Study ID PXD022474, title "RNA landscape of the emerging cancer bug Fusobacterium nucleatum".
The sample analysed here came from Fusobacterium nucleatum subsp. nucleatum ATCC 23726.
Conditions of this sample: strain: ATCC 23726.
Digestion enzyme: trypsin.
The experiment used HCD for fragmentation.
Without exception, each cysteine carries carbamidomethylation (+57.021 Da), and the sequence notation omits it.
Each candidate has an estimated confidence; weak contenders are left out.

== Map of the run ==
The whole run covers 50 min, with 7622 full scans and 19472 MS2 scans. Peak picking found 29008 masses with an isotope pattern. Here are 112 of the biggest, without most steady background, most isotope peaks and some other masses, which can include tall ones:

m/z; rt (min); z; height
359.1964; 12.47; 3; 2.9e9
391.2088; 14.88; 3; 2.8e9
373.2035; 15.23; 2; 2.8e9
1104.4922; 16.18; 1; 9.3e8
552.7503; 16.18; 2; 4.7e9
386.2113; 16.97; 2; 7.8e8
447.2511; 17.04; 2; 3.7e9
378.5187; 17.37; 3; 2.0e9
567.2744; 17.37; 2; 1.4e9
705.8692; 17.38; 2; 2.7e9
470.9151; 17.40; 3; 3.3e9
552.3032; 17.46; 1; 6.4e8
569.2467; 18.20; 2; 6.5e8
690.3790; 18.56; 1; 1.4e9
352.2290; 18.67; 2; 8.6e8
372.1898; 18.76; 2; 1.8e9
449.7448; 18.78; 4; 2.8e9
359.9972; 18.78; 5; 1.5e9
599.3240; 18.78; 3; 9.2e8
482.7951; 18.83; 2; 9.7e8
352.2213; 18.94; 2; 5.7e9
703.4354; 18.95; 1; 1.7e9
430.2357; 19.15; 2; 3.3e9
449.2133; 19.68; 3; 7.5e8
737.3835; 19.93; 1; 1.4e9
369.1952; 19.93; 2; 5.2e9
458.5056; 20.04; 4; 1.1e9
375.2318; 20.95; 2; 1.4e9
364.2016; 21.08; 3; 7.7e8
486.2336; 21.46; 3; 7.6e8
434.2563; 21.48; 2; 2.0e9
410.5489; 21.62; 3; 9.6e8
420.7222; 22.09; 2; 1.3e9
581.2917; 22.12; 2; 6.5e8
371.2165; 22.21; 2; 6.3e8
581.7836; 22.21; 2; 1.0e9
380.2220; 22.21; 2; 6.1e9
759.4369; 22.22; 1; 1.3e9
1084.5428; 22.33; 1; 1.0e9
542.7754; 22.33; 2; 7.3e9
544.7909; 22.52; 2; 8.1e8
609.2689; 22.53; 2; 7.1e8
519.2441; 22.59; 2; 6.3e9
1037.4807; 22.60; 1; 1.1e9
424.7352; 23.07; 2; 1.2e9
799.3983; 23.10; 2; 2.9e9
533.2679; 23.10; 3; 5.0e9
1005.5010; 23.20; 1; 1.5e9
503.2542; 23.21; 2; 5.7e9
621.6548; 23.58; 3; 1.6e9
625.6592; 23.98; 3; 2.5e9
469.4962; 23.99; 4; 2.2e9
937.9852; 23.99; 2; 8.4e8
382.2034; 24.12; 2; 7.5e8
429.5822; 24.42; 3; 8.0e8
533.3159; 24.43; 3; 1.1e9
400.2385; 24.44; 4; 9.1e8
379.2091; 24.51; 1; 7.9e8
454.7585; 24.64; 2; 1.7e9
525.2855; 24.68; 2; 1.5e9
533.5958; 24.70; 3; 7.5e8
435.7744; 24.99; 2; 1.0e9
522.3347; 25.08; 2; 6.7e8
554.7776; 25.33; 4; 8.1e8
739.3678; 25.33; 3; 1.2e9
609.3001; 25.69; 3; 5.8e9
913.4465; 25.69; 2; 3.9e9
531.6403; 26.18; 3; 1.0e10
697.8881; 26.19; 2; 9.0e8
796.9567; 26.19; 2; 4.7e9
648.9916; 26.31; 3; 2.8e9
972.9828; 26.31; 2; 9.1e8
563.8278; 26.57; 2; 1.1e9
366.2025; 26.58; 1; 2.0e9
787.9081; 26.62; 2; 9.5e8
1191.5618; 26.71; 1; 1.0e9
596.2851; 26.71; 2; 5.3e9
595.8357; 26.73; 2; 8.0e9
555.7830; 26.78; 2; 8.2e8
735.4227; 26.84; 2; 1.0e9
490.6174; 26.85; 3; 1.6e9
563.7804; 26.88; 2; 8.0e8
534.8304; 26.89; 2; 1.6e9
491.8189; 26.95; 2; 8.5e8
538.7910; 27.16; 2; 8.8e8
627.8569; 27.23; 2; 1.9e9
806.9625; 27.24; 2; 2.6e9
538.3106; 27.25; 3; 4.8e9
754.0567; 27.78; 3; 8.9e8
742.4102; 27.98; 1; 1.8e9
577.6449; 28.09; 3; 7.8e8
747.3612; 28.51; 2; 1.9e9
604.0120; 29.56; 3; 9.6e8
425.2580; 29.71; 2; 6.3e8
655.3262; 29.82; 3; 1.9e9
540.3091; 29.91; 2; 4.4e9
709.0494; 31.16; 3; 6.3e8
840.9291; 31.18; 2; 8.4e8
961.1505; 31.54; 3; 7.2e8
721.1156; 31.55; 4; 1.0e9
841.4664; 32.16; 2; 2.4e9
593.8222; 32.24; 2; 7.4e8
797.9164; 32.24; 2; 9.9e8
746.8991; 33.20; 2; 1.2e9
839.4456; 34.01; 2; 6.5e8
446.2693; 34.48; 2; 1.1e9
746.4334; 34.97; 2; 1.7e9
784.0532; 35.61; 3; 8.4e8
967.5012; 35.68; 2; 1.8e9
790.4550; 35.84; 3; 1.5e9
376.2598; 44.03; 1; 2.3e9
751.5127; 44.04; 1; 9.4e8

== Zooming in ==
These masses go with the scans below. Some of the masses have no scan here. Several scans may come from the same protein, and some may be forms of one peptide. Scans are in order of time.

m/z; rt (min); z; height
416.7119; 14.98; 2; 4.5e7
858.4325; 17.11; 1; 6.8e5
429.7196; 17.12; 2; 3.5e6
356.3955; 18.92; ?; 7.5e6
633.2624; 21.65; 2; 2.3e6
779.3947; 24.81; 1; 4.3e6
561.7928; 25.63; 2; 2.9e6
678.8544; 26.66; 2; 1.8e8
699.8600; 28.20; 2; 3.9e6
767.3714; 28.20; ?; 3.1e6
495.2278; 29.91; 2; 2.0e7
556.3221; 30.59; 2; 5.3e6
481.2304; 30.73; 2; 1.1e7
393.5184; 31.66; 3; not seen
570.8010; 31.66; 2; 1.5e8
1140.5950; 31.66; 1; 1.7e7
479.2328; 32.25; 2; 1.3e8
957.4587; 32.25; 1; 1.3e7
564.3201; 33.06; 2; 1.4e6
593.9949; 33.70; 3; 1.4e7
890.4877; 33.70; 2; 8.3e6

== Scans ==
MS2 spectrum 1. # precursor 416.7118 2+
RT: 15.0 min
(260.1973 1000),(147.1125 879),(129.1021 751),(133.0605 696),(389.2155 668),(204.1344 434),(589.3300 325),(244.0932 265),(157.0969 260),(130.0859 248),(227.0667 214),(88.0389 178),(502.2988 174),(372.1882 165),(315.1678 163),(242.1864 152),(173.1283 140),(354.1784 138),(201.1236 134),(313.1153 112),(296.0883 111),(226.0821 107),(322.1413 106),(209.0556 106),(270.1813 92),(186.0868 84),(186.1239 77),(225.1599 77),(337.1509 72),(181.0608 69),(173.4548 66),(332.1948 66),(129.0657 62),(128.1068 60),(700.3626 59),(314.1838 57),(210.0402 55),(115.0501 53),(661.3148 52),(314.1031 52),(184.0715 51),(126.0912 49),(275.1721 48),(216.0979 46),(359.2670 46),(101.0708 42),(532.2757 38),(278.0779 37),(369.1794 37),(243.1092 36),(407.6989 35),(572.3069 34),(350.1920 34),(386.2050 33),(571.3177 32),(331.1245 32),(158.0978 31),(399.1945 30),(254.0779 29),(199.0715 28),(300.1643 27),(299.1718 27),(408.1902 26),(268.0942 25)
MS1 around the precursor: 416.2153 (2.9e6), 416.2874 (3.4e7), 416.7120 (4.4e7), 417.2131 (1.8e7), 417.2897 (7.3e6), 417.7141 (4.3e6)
Peaks accounted for: {"147.1125": "y1", "204.1344": "y2", "332.1948": "y3", "389.2155": "y4", "502.2988": "y5", "589.3300": "y6", "244.0932": "b2", "331.1245": "b3", "129.1021": "y1-18", "130.0859": "y1-17", "186.1239": "y2-18", "314.1838": "y3-18", "315.1678": "y3-17", "372.1882": "y4-17", "571.3177": "y6-18", "572.3069": "y6-17", "700.3626": "y7-17", "350.1920": "y7-18^2", "226.0821": "b2-18", "227.0667": "b2-17", "313.1153": "b3-18", "88.0389": "a1", "216.0979": "a2", "173.1283": "int SI-28", "186.0868": "int GQ", "201.1236": "int SI", "243.1092": "int GQG", "299.1718": "int IGQ", "386.2050": "int QSIG", "101.0708": "Q immonium"}
Candidates, best first:
* DQSIGQGK 0.99
From: Protein RecA (recA, Q8RFY0)

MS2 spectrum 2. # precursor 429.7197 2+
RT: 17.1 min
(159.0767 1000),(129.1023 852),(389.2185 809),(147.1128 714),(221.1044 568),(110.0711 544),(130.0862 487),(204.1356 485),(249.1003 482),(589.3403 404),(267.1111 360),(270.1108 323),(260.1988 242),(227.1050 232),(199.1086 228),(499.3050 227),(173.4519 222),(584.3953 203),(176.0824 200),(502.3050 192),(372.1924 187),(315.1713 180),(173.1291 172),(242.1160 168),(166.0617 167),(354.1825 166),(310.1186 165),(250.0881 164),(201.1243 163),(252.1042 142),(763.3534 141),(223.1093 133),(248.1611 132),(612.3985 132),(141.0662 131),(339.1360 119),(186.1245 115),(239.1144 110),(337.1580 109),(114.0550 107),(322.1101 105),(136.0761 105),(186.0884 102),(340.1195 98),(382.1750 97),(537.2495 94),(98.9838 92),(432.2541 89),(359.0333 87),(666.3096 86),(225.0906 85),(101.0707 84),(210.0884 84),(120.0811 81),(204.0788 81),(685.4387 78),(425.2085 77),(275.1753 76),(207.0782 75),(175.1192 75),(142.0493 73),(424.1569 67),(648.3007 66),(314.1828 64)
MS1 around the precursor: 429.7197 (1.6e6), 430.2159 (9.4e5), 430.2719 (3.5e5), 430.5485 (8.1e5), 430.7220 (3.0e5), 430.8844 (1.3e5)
Compared with scan 1, the neutral mass is about 26.02 Da heavier. The peaks in common include scan 1's y1, y2, y4, y5 and y6. Shifted by that mass: scan 1's b2 to 270.1108.
Peaks accounted for: {"147.1128": "y1", "204.1356": "y2", "389.2185": "y4", "502.3050": "y5", "589.3403": "y6", "142.0493": "b1", "270.1108": "b2", "129.1023": "y1-18", "130.0862": "y1-17", "186.1245": "y2-18", "314.1828": "y3-18", "315.1713": "y3-17", "372.1924": "y4-17", "252.1042": "b2-18", "339.1360": "b3-18", "340.1195": "b3-17", "114.0550": "a1", "242.1160": "a2", "101.0707": "Q immonium"}
Candidates, best first:
* [+26.0157]-DQSIGQGK 0.90
From: Protein RecA (recA, Q8RFY0)

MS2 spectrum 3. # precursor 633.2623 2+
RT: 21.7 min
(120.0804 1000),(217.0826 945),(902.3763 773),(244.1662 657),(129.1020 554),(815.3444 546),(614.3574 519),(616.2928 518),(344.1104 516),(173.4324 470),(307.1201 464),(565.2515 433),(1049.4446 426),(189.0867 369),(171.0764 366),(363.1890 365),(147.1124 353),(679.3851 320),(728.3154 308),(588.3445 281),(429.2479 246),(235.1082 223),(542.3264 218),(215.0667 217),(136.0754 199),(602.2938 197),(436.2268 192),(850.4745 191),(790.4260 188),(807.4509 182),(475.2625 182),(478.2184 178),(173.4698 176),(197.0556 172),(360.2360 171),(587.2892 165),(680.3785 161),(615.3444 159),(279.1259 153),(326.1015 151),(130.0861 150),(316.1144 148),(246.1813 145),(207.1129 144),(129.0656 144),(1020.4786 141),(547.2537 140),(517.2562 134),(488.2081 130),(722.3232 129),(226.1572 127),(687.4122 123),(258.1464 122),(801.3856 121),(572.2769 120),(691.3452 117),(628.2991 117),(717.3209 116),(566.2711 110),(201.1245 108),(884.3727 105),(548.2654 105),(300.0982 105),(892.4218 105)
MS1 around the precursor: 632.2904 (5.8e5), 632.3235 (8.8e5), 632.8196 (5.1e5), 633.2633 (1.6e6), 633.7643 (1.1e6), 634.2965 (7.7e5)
Peaks accounted for: {"147.1124": "y1", "363.1890": "y3", "478.2184": "y4", "565.2515": "y5", "728.3154": "y6", "815.3444": "y7", "902.3763": "y8", "1049.4446": "y9", "217.0826": "b2", "129.1020": "y1-18", "130.0861": "y1-17", "258.1464": "y2-18", "884.3727": "y8-18", "189.0867": "a2", "120.0804": "F immonium", "136.0754": "Y immonium"}
Candidates, best first:
* TDFSSYSDSEK 0.99
From: Lipoprotein (HMPREF0397_1166, D5RD81)

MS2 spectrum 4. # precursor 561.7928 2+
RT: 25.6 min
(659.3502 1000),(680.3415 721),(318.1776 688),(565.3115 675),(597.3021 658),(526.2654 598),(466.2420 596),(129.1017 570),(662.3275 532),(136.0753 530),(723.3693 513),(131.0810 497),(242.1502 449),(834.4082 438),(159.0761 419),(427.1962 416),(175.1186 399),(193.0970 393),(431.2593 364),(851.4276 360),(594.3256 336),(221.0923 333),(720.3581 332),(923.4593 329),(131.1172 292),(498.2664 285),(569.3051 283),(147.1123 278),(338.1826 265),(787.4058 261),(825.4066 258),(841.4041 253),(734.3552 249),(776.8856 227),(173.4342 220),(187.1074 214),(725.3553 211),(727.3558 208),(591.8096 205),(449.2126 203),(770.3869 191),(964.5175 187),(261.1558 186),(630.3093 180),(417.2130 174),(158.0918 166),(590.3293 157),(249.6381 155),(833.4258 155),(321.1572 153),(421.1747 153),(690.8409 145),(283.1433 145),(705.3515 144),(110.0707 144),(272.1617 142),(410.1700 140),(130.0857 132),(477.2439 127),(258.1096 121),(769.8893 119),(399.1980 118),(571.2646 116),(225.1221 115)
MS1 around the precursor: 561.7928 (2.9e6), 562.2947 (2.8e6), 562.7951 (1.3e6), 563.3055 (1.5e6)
Peaks accounted for: {"147.1123": "y1", "261.1558": "y2", "318.1776": "y3", "431.2593": "y4", "594.3256": "y5", "723.3693": "y6", "851.4276": "y7", "964.5175": "y8", "159.0761": "b2", "272.1617": "b3", "129.1017": "y1-18", "130.0857": "y1-17", "705.3515": "y6-18", "833.4258": "y7-18", "834.4082": "y7-17", "417.2130": "y7-18^2", "787.4058": "b7-18", "131.0810": "a2", "421.1747": "int QEY", "136.0753": "Y immonium"}
Candidates, best first:
* SALQEYIGNK 0.99
From: Lipoprotein (HMPREF0397_1166, D5RD81)

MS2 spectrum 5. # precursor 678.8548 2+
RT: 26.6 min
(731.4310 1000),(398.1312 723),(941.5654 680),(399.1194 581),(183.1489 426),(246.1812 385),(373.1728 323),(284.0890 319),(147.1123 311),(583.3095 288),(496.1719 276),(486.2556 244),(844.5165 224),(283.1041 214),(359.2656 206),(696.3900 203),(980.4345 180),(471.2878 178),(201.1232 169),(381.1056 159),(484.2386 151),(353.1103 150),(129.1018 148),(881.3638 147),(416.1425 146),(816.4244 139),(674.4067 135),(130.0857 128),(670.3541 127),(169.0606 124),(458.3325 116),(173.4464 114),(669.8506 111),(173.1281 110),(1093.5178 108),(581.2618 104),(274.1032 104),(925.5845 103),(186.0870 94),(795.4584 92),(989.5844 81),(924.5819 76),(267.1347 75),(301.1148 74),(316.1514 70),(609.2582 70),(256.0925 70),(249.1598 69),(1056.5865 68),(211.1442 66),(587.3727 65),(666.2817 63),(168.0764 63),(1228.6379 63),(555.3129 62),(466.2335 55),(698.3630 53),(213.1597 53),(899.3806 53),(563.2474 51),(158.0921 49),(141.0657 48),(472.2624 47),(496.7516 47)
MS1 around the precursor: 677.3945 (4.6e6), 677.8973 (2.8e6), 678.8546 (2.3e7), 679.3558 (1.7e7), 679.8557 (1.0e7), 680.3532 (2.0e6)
Peaks accounted for: {"147.1123": "y1", "246.1812": "y2", "359.2656": "y3", "458.3325": "y4", "587.3727": "y5", "674.4067": "y6", "731.4310": "y7", "844.5165": "y8", "941.5654": "y9", "471.2878": "y9^2", "1056.5865": "y10", "1228.6379": "y12", "186.0870": "b2", "301.1148": "b3", "416.1425": "b4", "899.3806": "b9", "129.1018": "y1-18", "130.0857": "y1-17", "168.0764": "b2-18", "169.0606": "b2-17", "283.1041": "b3-18", "284.0890": "b3-17", "398.1312": "b4-18", "399.1194": "b4-17", "496.1719": "b5-17", "609.2582": "b6-17", "666.2817": "b7-17", "881.3638": "b9-18", "980.4345": "b10-18", "1093.5178": "b11-18", "158.0921": "a2", "669.8506": "p-18^2", "183.1489": "int PI-28", "211.1442": "int PI", "213.1597": "int VI", "256.0925": "int GSE-18", "274.1032": "int GSE", "316.1514": "int SEV", "373.1728": "int GSEV", "484.2386": "int PIGSE", "583.3095": "int PIGSEV", "670.3541": "p-18^2 iso1"}
Candidates, best first:
* QGDDPIGSEVIVK 0.99
From: Protein RecA (recA, Q8RFY0)

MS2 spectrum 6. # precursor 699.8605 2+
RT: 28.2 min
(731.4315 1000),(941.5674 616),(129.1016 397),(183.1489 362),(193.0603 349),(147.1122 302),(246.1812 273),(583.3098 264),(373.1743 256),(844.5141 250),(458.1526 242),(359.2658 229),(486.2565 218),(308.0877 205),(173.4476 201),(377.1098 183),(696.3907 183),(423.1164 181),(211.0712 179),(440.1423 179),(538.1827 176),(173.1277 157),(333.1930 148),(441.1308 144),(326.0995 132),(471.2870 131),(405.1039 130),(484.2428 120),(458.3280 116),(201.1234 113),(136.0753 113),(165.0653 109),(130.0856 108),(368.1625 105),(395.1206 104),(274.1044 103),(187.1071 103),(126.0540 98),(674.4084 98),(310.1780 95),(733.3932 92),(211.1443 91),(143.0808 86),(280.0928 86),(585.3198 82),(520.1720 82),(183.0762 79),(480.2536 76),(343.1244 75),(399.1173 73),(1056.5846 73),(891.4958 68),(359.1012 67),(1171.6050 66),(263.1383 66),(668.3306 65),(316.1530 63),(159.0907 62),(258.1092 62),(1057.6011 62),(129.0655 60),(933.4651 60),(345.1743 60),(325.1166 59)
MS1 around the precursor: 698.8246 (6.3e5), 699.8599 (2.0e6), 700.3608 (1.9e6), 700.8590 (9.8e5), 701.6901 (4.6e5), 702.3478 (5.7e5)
Peaks accounted for: -
Candidates, best first: unidentified

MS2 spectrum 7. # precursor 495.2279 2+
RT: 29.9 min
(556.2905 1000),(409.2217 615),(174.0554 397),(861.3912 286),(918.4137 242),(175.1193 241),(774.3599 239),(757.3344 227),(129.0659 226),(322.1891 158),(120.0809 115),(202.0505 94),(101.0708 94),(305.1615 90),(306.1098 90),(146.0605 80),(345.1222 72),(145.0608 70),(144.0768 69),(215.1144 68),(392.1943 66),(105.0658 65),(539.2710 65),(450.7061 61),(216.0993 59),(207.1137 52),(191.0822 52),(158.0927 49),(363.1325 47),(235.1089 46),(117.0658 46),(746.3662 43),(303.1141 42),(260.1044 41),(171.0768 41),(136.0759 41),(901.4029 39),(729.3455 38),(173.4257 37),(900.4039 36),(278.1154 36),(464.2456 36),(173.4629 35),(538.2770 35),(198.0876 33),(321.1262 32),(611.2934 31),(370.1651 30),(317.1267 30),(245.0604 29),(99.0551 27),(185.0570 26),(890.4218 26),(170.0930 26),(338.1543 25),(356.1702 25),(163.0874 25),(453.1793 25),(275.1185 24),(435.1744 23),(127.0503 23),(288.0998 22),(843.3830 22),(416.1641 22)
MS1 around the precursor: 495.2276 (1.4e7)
Peaks accounted for: {"175.1193": "y1", "322.1891": "y2", "409.2217": "y3", "556.2905": "y4", "774.3599": "y5", "861.3912": "y6", "918.4137": "y7", "129.0659": "b2", "216.0993": "b3", "158.0927": "y1-17", "305.1615": "y2-17", "392.1943": "y3-17", "538.2770": "y4-18", "757.3344": "y5-17", "843.3830": "y6-18", "900.4039": "y7-18", "450.7061": "y7-18^2", "198.0876": "b3-18", "101.0708": "a2", "117.0658": "int GS-28", "127.0503": "int GS-18", "145.0608": "int GS", "207.1137": "int FS-28", "235.1089": "int FS", "278.1154": "int SW[+31.9898]-28", "288.0998": "int SW[+31.9898]-18", "306.1098": "int SW[+31.9898]", "345.1222": "int GSW[+31.9898]-18", "363.1325": "int GSW[+31.9898]", "453.1793": "int SW[+31.9898]F", "120.0809": "F immonium", "901.4029": "y7-18 iso1"}
Candidates, best first:
* AGSW[+31.9898]FSFR 0.90
From: Protein RecA (recA, Q8RFY0)

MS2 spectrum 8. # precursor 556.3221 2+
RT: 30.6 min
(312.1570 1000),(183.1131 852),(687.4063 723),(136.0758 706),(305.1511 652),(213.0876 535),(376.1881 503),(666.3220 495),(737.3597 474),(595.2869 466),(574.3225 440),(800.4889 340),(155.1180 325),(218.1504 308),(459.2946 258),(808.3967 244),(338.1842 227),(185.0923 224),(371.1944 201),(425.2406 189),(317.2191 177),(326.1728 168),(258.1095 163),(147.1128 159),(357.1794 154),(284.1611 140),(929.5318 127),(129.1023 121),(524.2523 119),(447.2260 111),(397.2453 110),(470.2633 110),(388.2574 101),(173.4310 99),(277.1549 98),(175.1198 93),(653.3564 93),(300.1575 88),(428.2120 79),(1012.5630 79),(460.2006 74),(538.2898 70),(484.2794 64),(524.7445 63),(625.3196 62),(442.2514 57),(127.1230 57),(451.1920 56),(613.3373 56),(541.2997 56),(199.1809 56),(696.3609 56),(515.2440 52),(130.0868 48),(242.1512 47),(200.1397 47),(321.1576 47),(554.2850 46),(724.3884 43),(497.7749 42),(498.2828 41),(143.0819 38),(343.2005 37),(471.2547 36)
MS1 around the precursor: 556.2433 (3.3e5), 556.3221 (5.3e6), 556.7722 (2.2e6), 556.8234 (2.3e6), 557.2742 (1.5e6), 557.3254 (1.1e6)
Peaks accounted for: {"147.1128": "y1", "218.1504": "y2", "317.2191": "y3", "388.2574": "y4", "459.2946": "y5", "574.3225": "y6", "687.4063": "y7", "800.4889": "y8", "929.5318": "y9", "183.1131": "b2", "312.1570": "b3", "425.2406": "b4", "653.3564": "b6", "724.3884": "b7", "129.1023": "y1-18", "130.0868": "y1-17", "200.1397": "y2-18", "155.1180": "a2", "284.1611": "a3", "397.2453": "a4", "143.0819": "int AA", "242.1512": "int AAV", "258.1095": "int DAA", "300.1575": "int GEI", "357.1794": "int DAAV", "371.1944": "int IDAA"}
Candidates, best first:
* [+26.0157]-VGEIIDAAVAK 0.80
* none of these 0.20
From: Protein RecA (recA, Q8RFY0), if the peptide is right

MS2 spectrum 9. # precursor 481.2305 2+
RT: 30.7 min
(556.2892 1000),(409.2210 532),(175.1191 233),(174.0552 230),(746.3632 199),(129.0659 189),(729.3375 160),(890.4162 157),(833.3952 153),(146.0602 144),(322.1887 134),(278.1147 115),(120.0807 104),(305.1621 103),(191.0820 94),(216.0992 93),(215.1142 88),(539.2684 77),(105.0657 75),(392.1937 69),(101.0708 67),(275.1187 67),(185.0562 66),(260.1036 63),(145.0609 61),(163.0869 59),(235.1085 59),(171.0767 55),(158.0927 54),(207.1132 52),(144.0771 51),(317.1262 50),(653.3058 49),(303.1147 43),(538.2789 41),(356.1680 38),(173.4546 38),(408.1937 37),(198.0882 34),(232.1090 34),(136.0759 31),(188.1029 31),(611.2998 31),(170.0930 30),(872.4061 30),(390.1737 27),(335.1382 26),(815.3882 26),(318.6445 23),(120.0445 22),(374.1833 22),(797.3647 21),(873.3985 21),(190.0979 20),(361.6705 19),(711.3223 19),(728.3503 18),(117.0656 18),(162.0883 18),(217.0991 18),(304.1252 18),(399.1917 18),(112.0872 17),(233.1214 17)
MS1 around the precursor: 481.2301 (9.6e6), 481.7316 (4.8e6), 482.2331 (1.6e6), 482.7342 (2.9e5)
Against scan 7, the neutral mass is about 27.99 Da lighter. Recurring here: scan 7's b2, b3, y1, y2, y3 and y4. Moved by the same mass: scan 7's y5 to 746.3632, y6 to 833.3952, y7 to 890.4162.
Peaks accounted for: {"175.1191": "y1", "322.1887": "y2", "409.2210": "y3", "556.2892": "y4", "746.3632": "y5", "833.3952": "y6", "890.4162": "y7", "129.0659": "b2", "216.0992": "b3", "158.0927": "y1-17", "305.1621": "y2-17", "392.1937": "y3-17", "538.2789": "y4-18", "728.3503": "y5-18", "729.3375": "y5-17", "815.3882": "y6-18", "408.1937": "y6-18^2", "872.4061": "y7-18", "873.3985": "y7-17", "198.0882": "b3-18", "101.0708": "a2", "188.1029": "a3", "117.0656": "int GS-28", "145.0609": "int GS", "207.1132": "int FS-28", "217.0991": "int FS-18", "235.1085": "int FS", "260.1036": "int SW[+3.9949]-18", "278.1147": "int SW[+3.9949]", "317.1262": "int GSW[+3.9949]-18", "335.1382": "int GSW[+3.9949]", "112.0872": "R-17 immonium", "120.0807": "F immonium"}
Candidates, best first:
* AGSW[+3.9949]FSFR 0.90
From: Protein RecA (recA, Q8RFY0)

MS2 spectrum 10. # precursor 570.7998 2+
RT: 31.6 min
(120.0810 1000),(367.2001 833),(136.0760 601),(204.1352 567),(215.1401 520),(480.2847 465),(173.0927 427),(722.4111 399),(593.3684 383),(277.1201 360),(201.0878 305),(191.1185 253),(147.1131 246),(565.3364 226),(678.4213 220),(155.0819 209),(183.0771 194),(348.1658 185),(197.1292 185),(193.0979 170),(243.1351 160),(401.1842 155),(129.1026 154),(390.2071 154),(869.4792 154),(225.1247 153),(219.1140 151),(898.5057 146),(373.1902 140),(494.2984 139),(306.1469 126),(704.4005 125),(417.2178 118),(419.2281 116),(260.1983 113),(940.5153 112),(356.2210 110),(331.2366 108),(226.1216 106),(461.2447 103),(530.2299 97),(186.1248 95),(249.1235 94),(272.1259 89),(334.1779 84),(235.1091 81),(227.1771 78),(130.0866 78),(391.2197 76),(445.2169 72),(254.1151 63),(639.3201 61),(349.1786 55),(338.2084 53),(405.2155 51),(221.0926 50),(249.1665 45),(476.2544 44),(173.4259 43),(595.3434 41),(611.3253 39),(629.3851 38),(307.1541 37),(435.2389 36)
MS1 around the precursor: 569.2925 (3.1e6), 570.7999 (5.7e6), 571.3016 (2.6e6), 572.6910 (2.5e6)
Peaks accounted for: {"147.1131": "y1", "204.1352": "y2", "367.2001": "y3", "480.2847": "y4", "593.3684": "y5", "722.4111": "y6", "869.4792": "y7", "435.2389": "y7^2", "940.5153": "y8", "201.0878": "b2", "272.1259": "b3", "129.1026": "y1-18", "130.0866": "y1-17", "186.1248": "y2-18", "704.4005": "y6-18", "183.0771": "b2-18", "254.1151": "b3-18", "401.1842": "b4-18", "530.2299": "b5-18", "173.0927": "a2", "191.1185": "int AF-28", "193.0979": "int YG-28", "215.1401": "int EI-28", "219.1140": "int AF", "221.0926": "int YG", "225.1247": "int EI-18", "227.1771": "int IL", "243.1351": "int EI", "249.1235": "int FE-28", "277.1201": "int FE", "334.1779": "int LYG", "338.2084": "int EIL-18", "356.2210": "int EIL", "390.2071": "int FEI", "461.2447": "int AFEI", "120.0810": "F immonium", "136.0760": "Y immonium"}
Candidates, best first:
* EAAFEILYGK 0.99
From: Protein RecA (recA, Q8RFY0)

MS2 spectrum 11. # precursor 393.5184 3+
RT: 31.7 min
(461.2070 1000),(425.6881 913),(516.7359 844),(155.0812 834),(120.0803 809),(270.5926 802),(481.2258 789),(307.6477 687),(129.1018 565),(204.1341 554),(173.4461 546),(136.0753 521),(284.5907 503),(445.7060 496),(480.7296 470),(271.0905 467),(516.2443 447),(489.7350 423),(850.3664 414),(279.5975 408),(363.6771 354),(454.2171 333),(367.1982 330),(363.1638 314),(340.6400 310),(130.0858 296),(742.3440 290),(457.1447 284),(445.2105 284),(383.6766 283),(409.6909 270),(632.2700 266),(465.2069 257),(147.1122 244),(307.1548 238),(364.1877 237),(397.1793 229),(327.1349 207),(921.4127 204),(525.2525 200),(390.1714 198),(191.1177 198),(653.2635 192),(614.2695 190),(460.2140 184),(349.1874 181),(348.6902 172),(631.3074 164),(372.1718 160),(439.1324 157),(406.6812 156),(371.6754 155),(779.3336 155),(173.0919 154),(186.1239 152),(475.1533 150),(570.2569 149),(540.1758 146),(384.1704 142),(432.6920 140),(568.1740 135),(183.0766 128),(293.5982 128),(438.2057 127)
Compared with scan 10, the neutral mass is about 37.95 Da heavier. The peaks in common include that scan's y1, y2 and y3. Shifted by that mass, divided by the ion's charge: that scan's y7^2 to 454.2171.
Peaks accounted for: {"147.1122": "y1", "204.1341": "y2", "367.1982": "y3", "454.2171": "y7^2", "489.7350": "y8^2", "525.2525": "y9^2", "129.1018": "y1-18", "130.0858": "y1-17", "186.1239": "y2-18", "349.1874": "y3-18", "742.3440": "y6-18", "371.6754": "y6-18^2", "372.1718": "y6-17^2", "445.2105": "y7-18^2", "445.7060": "y7-17^2", "480.7296": "y8-18^2", "481.2258": "y8-17^2", "516.2443": "y9-18^2", "516.7359": "y9-17^2", "183.0766": "b2-18", "568.1740": "b5-18", "173.0919": "a2", "120.0803": "F immonium", "136.0753": "Y immonium"}
Candidates, best first:
* EAAFEILYGK with a calcium ion in place of two protons (+37.947 Da) (unlocalised) 0.90
From: Protein RecA (recA, Q8RFY0)

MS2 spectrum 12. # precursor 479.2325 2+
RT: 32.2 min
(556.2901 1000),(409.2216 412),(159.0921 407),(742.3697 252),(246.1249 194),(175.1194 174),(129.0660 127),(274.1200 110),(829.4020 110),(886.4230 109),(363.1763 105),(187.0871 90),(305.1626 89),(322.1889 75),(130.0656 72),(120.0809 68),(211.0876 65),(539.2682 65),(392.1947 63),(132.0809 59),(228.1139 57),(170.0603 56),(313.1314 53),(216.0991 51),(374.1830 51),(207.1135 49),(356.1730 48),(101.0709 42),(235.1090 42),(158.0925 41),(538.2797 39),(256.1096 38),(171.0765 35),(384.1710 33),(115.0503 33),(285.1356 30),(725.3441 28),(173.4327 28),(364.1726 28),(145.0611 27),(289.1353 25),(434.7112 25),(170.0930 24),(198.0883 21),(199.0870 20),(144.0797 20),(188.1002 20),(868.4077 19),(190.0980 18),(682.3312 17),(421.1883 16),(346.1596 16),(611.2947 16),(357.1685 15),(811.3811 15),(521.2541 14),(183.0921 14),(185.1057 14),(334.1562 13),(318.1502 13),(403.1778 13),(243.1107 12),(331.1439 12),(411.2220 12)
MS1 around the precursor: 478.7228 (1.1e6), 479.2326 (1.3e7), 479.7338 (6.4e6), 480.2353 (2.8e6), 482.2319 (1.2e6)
Compared with scan 9, this peptide measures about 4.00 Da lighter. The peaks in common include scan 9's b2, b3, y1, y2, y3 and y4. Shifted by that mass: scan 9's y5 to 742.3697, y6 to 829.4020, y7 to 886.4230.
Peaks accounted for: {"175.1194": "y1", "322.1889": "y2", "409.2216": "y3", "556.2901": "y4", "742.3697": "y5", "829.4020": "y6", "886.4230": "y7", "129.0660": "b2", "216.0991": "b3", "158.0925": "y1-17", "305.1626": "y2-17", "392.1947": "y3-17", "538.2797": "y4-18", "539.2682": "y4-17", "725.3441": "y5-17", "363.1763": "y5-17^2", "868.4077": "y7-18", "434.7112": "y7-18^2", "198.0883": "b3-18", "384.1710": "b4-18", "101.0709": "a2", "145.0611": "int GS", "207.1135": "int FS-28", "235.1090": "int FS", "246.1249": "int SW-28", "256.1096": "int SW-18", "274.1200": "int SW", "313.1314": "int GSW-18", "331.1439": "int GSW", "334.1562": "int WF", "403.1778": "int SWF-18", "421.1883": "int SWF", "120.0809": "F immonium", "159.0921": "W immonium"}
Candidates, best first:
* AGSWFSFR 0.99
From: Protein RecA (recA, Q8RFY0)

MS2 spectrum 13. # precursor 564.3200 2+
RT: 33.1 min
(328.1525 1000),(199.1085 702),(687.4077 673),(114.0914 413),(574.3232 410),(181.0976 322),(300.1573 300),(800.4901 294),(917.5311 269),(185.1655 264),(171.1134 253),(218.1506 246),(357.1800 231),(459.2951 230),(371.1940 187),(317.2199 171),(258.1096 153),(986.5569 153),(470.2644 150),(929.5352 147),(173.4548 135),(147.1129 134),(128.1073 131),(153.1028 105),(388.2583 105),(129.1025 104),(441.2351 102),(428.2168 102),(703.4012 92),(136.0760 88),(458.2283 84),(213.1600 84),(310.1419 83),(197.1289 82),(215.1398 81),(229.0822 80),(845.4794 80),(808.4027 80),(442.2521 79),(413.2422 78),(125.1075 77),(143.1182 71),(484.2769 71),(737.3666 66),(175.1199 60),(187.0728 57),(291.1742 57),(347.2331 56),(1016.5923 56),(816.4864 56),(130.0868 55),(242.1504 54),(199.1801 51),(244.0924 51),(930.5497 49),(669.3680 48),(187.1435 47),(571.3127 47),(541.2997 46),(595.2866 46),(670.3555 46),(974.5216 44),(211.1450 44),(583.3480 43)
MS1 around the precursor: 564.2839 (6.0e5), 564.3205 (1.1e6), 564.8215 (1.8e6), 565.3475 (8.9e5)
Peaks accounted for: {"147.1129": "y1", "218.1506": "y2", "317.2199": "y3", "388.2583": "y4", "459.2951": "y5", "574.3232": "y6", "687.4077": "y7", "800.4901": "y8", "929.5352": "y9", "986.5569": "y10", "199.1085": "b2", "328.1525": "b3", "441.2351": "b4", "129.1025": "y1-18", "130.0868": "y1-17", "181.0976": "b2-18", "310.1419": "b3-18", "114.0914": "a1", "171.1134": "a2", "300.1573": "a3", "413.2422": "a4", "187.0728": "int GE", "242.1504": "int AAV", "258.1096": "int DAA", "357.1800": "int DAAV", "371.1940": "int IDAA"}
Candidates, best first:
* [+42.0106]-VGEIIDAAVAK 0.85
* none of these 0.15
From: Protein RecA (recA, Q8RFY0)

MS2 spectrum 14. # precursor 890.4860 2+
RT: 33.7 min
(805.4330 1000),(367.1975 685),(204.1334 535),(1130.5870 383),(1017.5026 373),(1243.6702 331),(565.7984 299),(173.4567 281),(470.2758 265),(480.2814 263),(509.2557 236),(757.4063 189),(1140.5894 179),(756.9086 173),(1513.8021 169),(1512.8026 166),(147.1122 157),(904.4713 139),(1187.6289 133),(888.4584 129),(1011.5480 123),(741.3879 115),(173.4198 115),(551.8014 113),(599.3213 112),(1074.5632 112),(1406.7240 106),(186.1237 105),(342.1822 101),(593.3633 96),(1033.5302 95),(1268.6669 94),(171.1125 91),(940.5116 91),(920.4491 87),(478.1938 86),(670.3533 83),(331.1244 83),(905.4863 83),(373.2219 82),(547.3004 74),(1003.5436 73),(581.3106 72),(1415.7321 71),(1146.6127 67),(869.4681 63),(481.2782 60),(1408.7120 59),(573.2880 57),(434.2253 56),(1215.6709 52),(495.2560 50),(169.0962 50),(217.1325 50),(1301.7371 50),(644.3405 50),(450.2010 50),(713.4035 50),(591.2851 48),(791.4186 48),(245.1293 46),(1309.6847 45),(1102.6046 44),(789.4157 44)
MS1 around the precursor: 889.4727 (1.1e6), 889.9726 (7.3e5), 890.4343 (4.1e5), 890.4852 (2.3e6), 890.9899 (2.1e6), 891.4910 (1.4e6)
Relative to scan 10, the neutral mass is about 639.37 Da heavier. Recurring here: scan 10's y1, y2, y3, y4, y5, y7 and y8.
Peaks accounted for: {"147.1122": "y1", "204.1334": "y2", "367.1975": "y3", "480.2814": "y4", "593.3633": "y5", "869.4681": "y7", "940.5116": "y8", "1011.5480": "y9", "1140.5894": "y10", "1512.8026": "y13", "756.9086": "y13^2", "805.4330": "y14^2", "171.1125": "b2", "186.1237": "y2-18", "169.0962": "int AP", "217.1325": "int PF-28", "245.1293": "int PF", "342.1822": "int PPF", "373.2219": "int PFK", "470.2758": "int PPFK", "599.3213": "int PPFKE", "644.3405": "int PFKEAA", "670.3533": "int PPFKEA", "757.4063": "y13^2 iso1", "1513.8021": "y13 iso1"}
Candidates, best first:
* VAPPFKEAAFEILYGK 0.99
From: Protein RecA (recA, Q8RFY0)
Likely interfering peptide: SGADFIIAVGGGSVIDTAK (2+, m/z 889.47): b4 331.1244, y4 434.2253, b5 478.1938, y10 904.4713, y11 1003.5436

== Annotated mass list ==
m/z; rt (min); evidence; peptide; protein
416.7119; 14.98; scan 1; DQSIGQGK; recA
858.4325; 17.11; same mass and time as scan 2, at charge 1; [+26.0157]-DQSIGQGK; recA
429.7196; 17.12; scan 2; [+26.0157]-DQSIGQGK; recA
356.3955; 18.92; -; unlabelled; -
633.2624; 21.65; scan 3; TDFSSYSDSEK; Lipoprotein (D5RD81)
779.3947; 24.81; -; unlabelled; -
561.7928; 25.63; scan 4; SALQEYIGNK; Lipoprotein (D5RD81)
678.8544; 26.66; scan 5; QGDDPIGSEVIVK; recA
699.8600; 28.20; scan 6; unlabelled; -
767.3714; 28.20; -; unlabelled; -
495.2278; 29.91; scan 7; AGSW[+31.9898]FSFR; recA
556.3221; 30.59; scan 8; [+26.0157]-VGEIIDAAVAK (uncertain); recA, if the peptide is right
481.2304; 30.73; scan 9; AGSW[+3.9949]FSFR; recA
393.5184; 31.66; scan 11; EAAFEILYGK, carrying a calcium ion in place of two protons (+37.947 Da) at an undetermined site; recA
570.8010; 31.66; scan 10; EAAFEILYGK; recA
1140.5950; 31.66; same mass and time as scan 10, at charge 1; EAAFEILYGK; recA
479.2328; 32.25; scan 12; AGSWFSFR; recA
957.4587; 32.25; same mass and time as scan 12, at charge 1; AGSWFSFR; recA
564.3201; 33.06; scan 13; [+42.0106]-VGEIIDAAVAK; recA
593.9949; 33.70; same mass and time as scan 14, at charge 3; VAPPFKEAAFEILYGK; recA
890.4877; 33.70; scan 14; VAPPFKEAAFEILYGK; recA

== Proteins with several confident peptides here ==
- Scans 1, 2, 5, 7, 9, 10, 11, 12, 13 and 14: 6 peptides of Protein RecA (recA, Q8RFY0). These scans cover residues 247-259, 265-280, 285-295 and 301-316 of its 378 residues. Scan 8 may belong here too.
- Scans 3 and 4: 2 peptides of Lipoprotein (HMPREF0397_1166, D5RD81). These scans cover residues 231-241 and 271-280 of its 417 residues.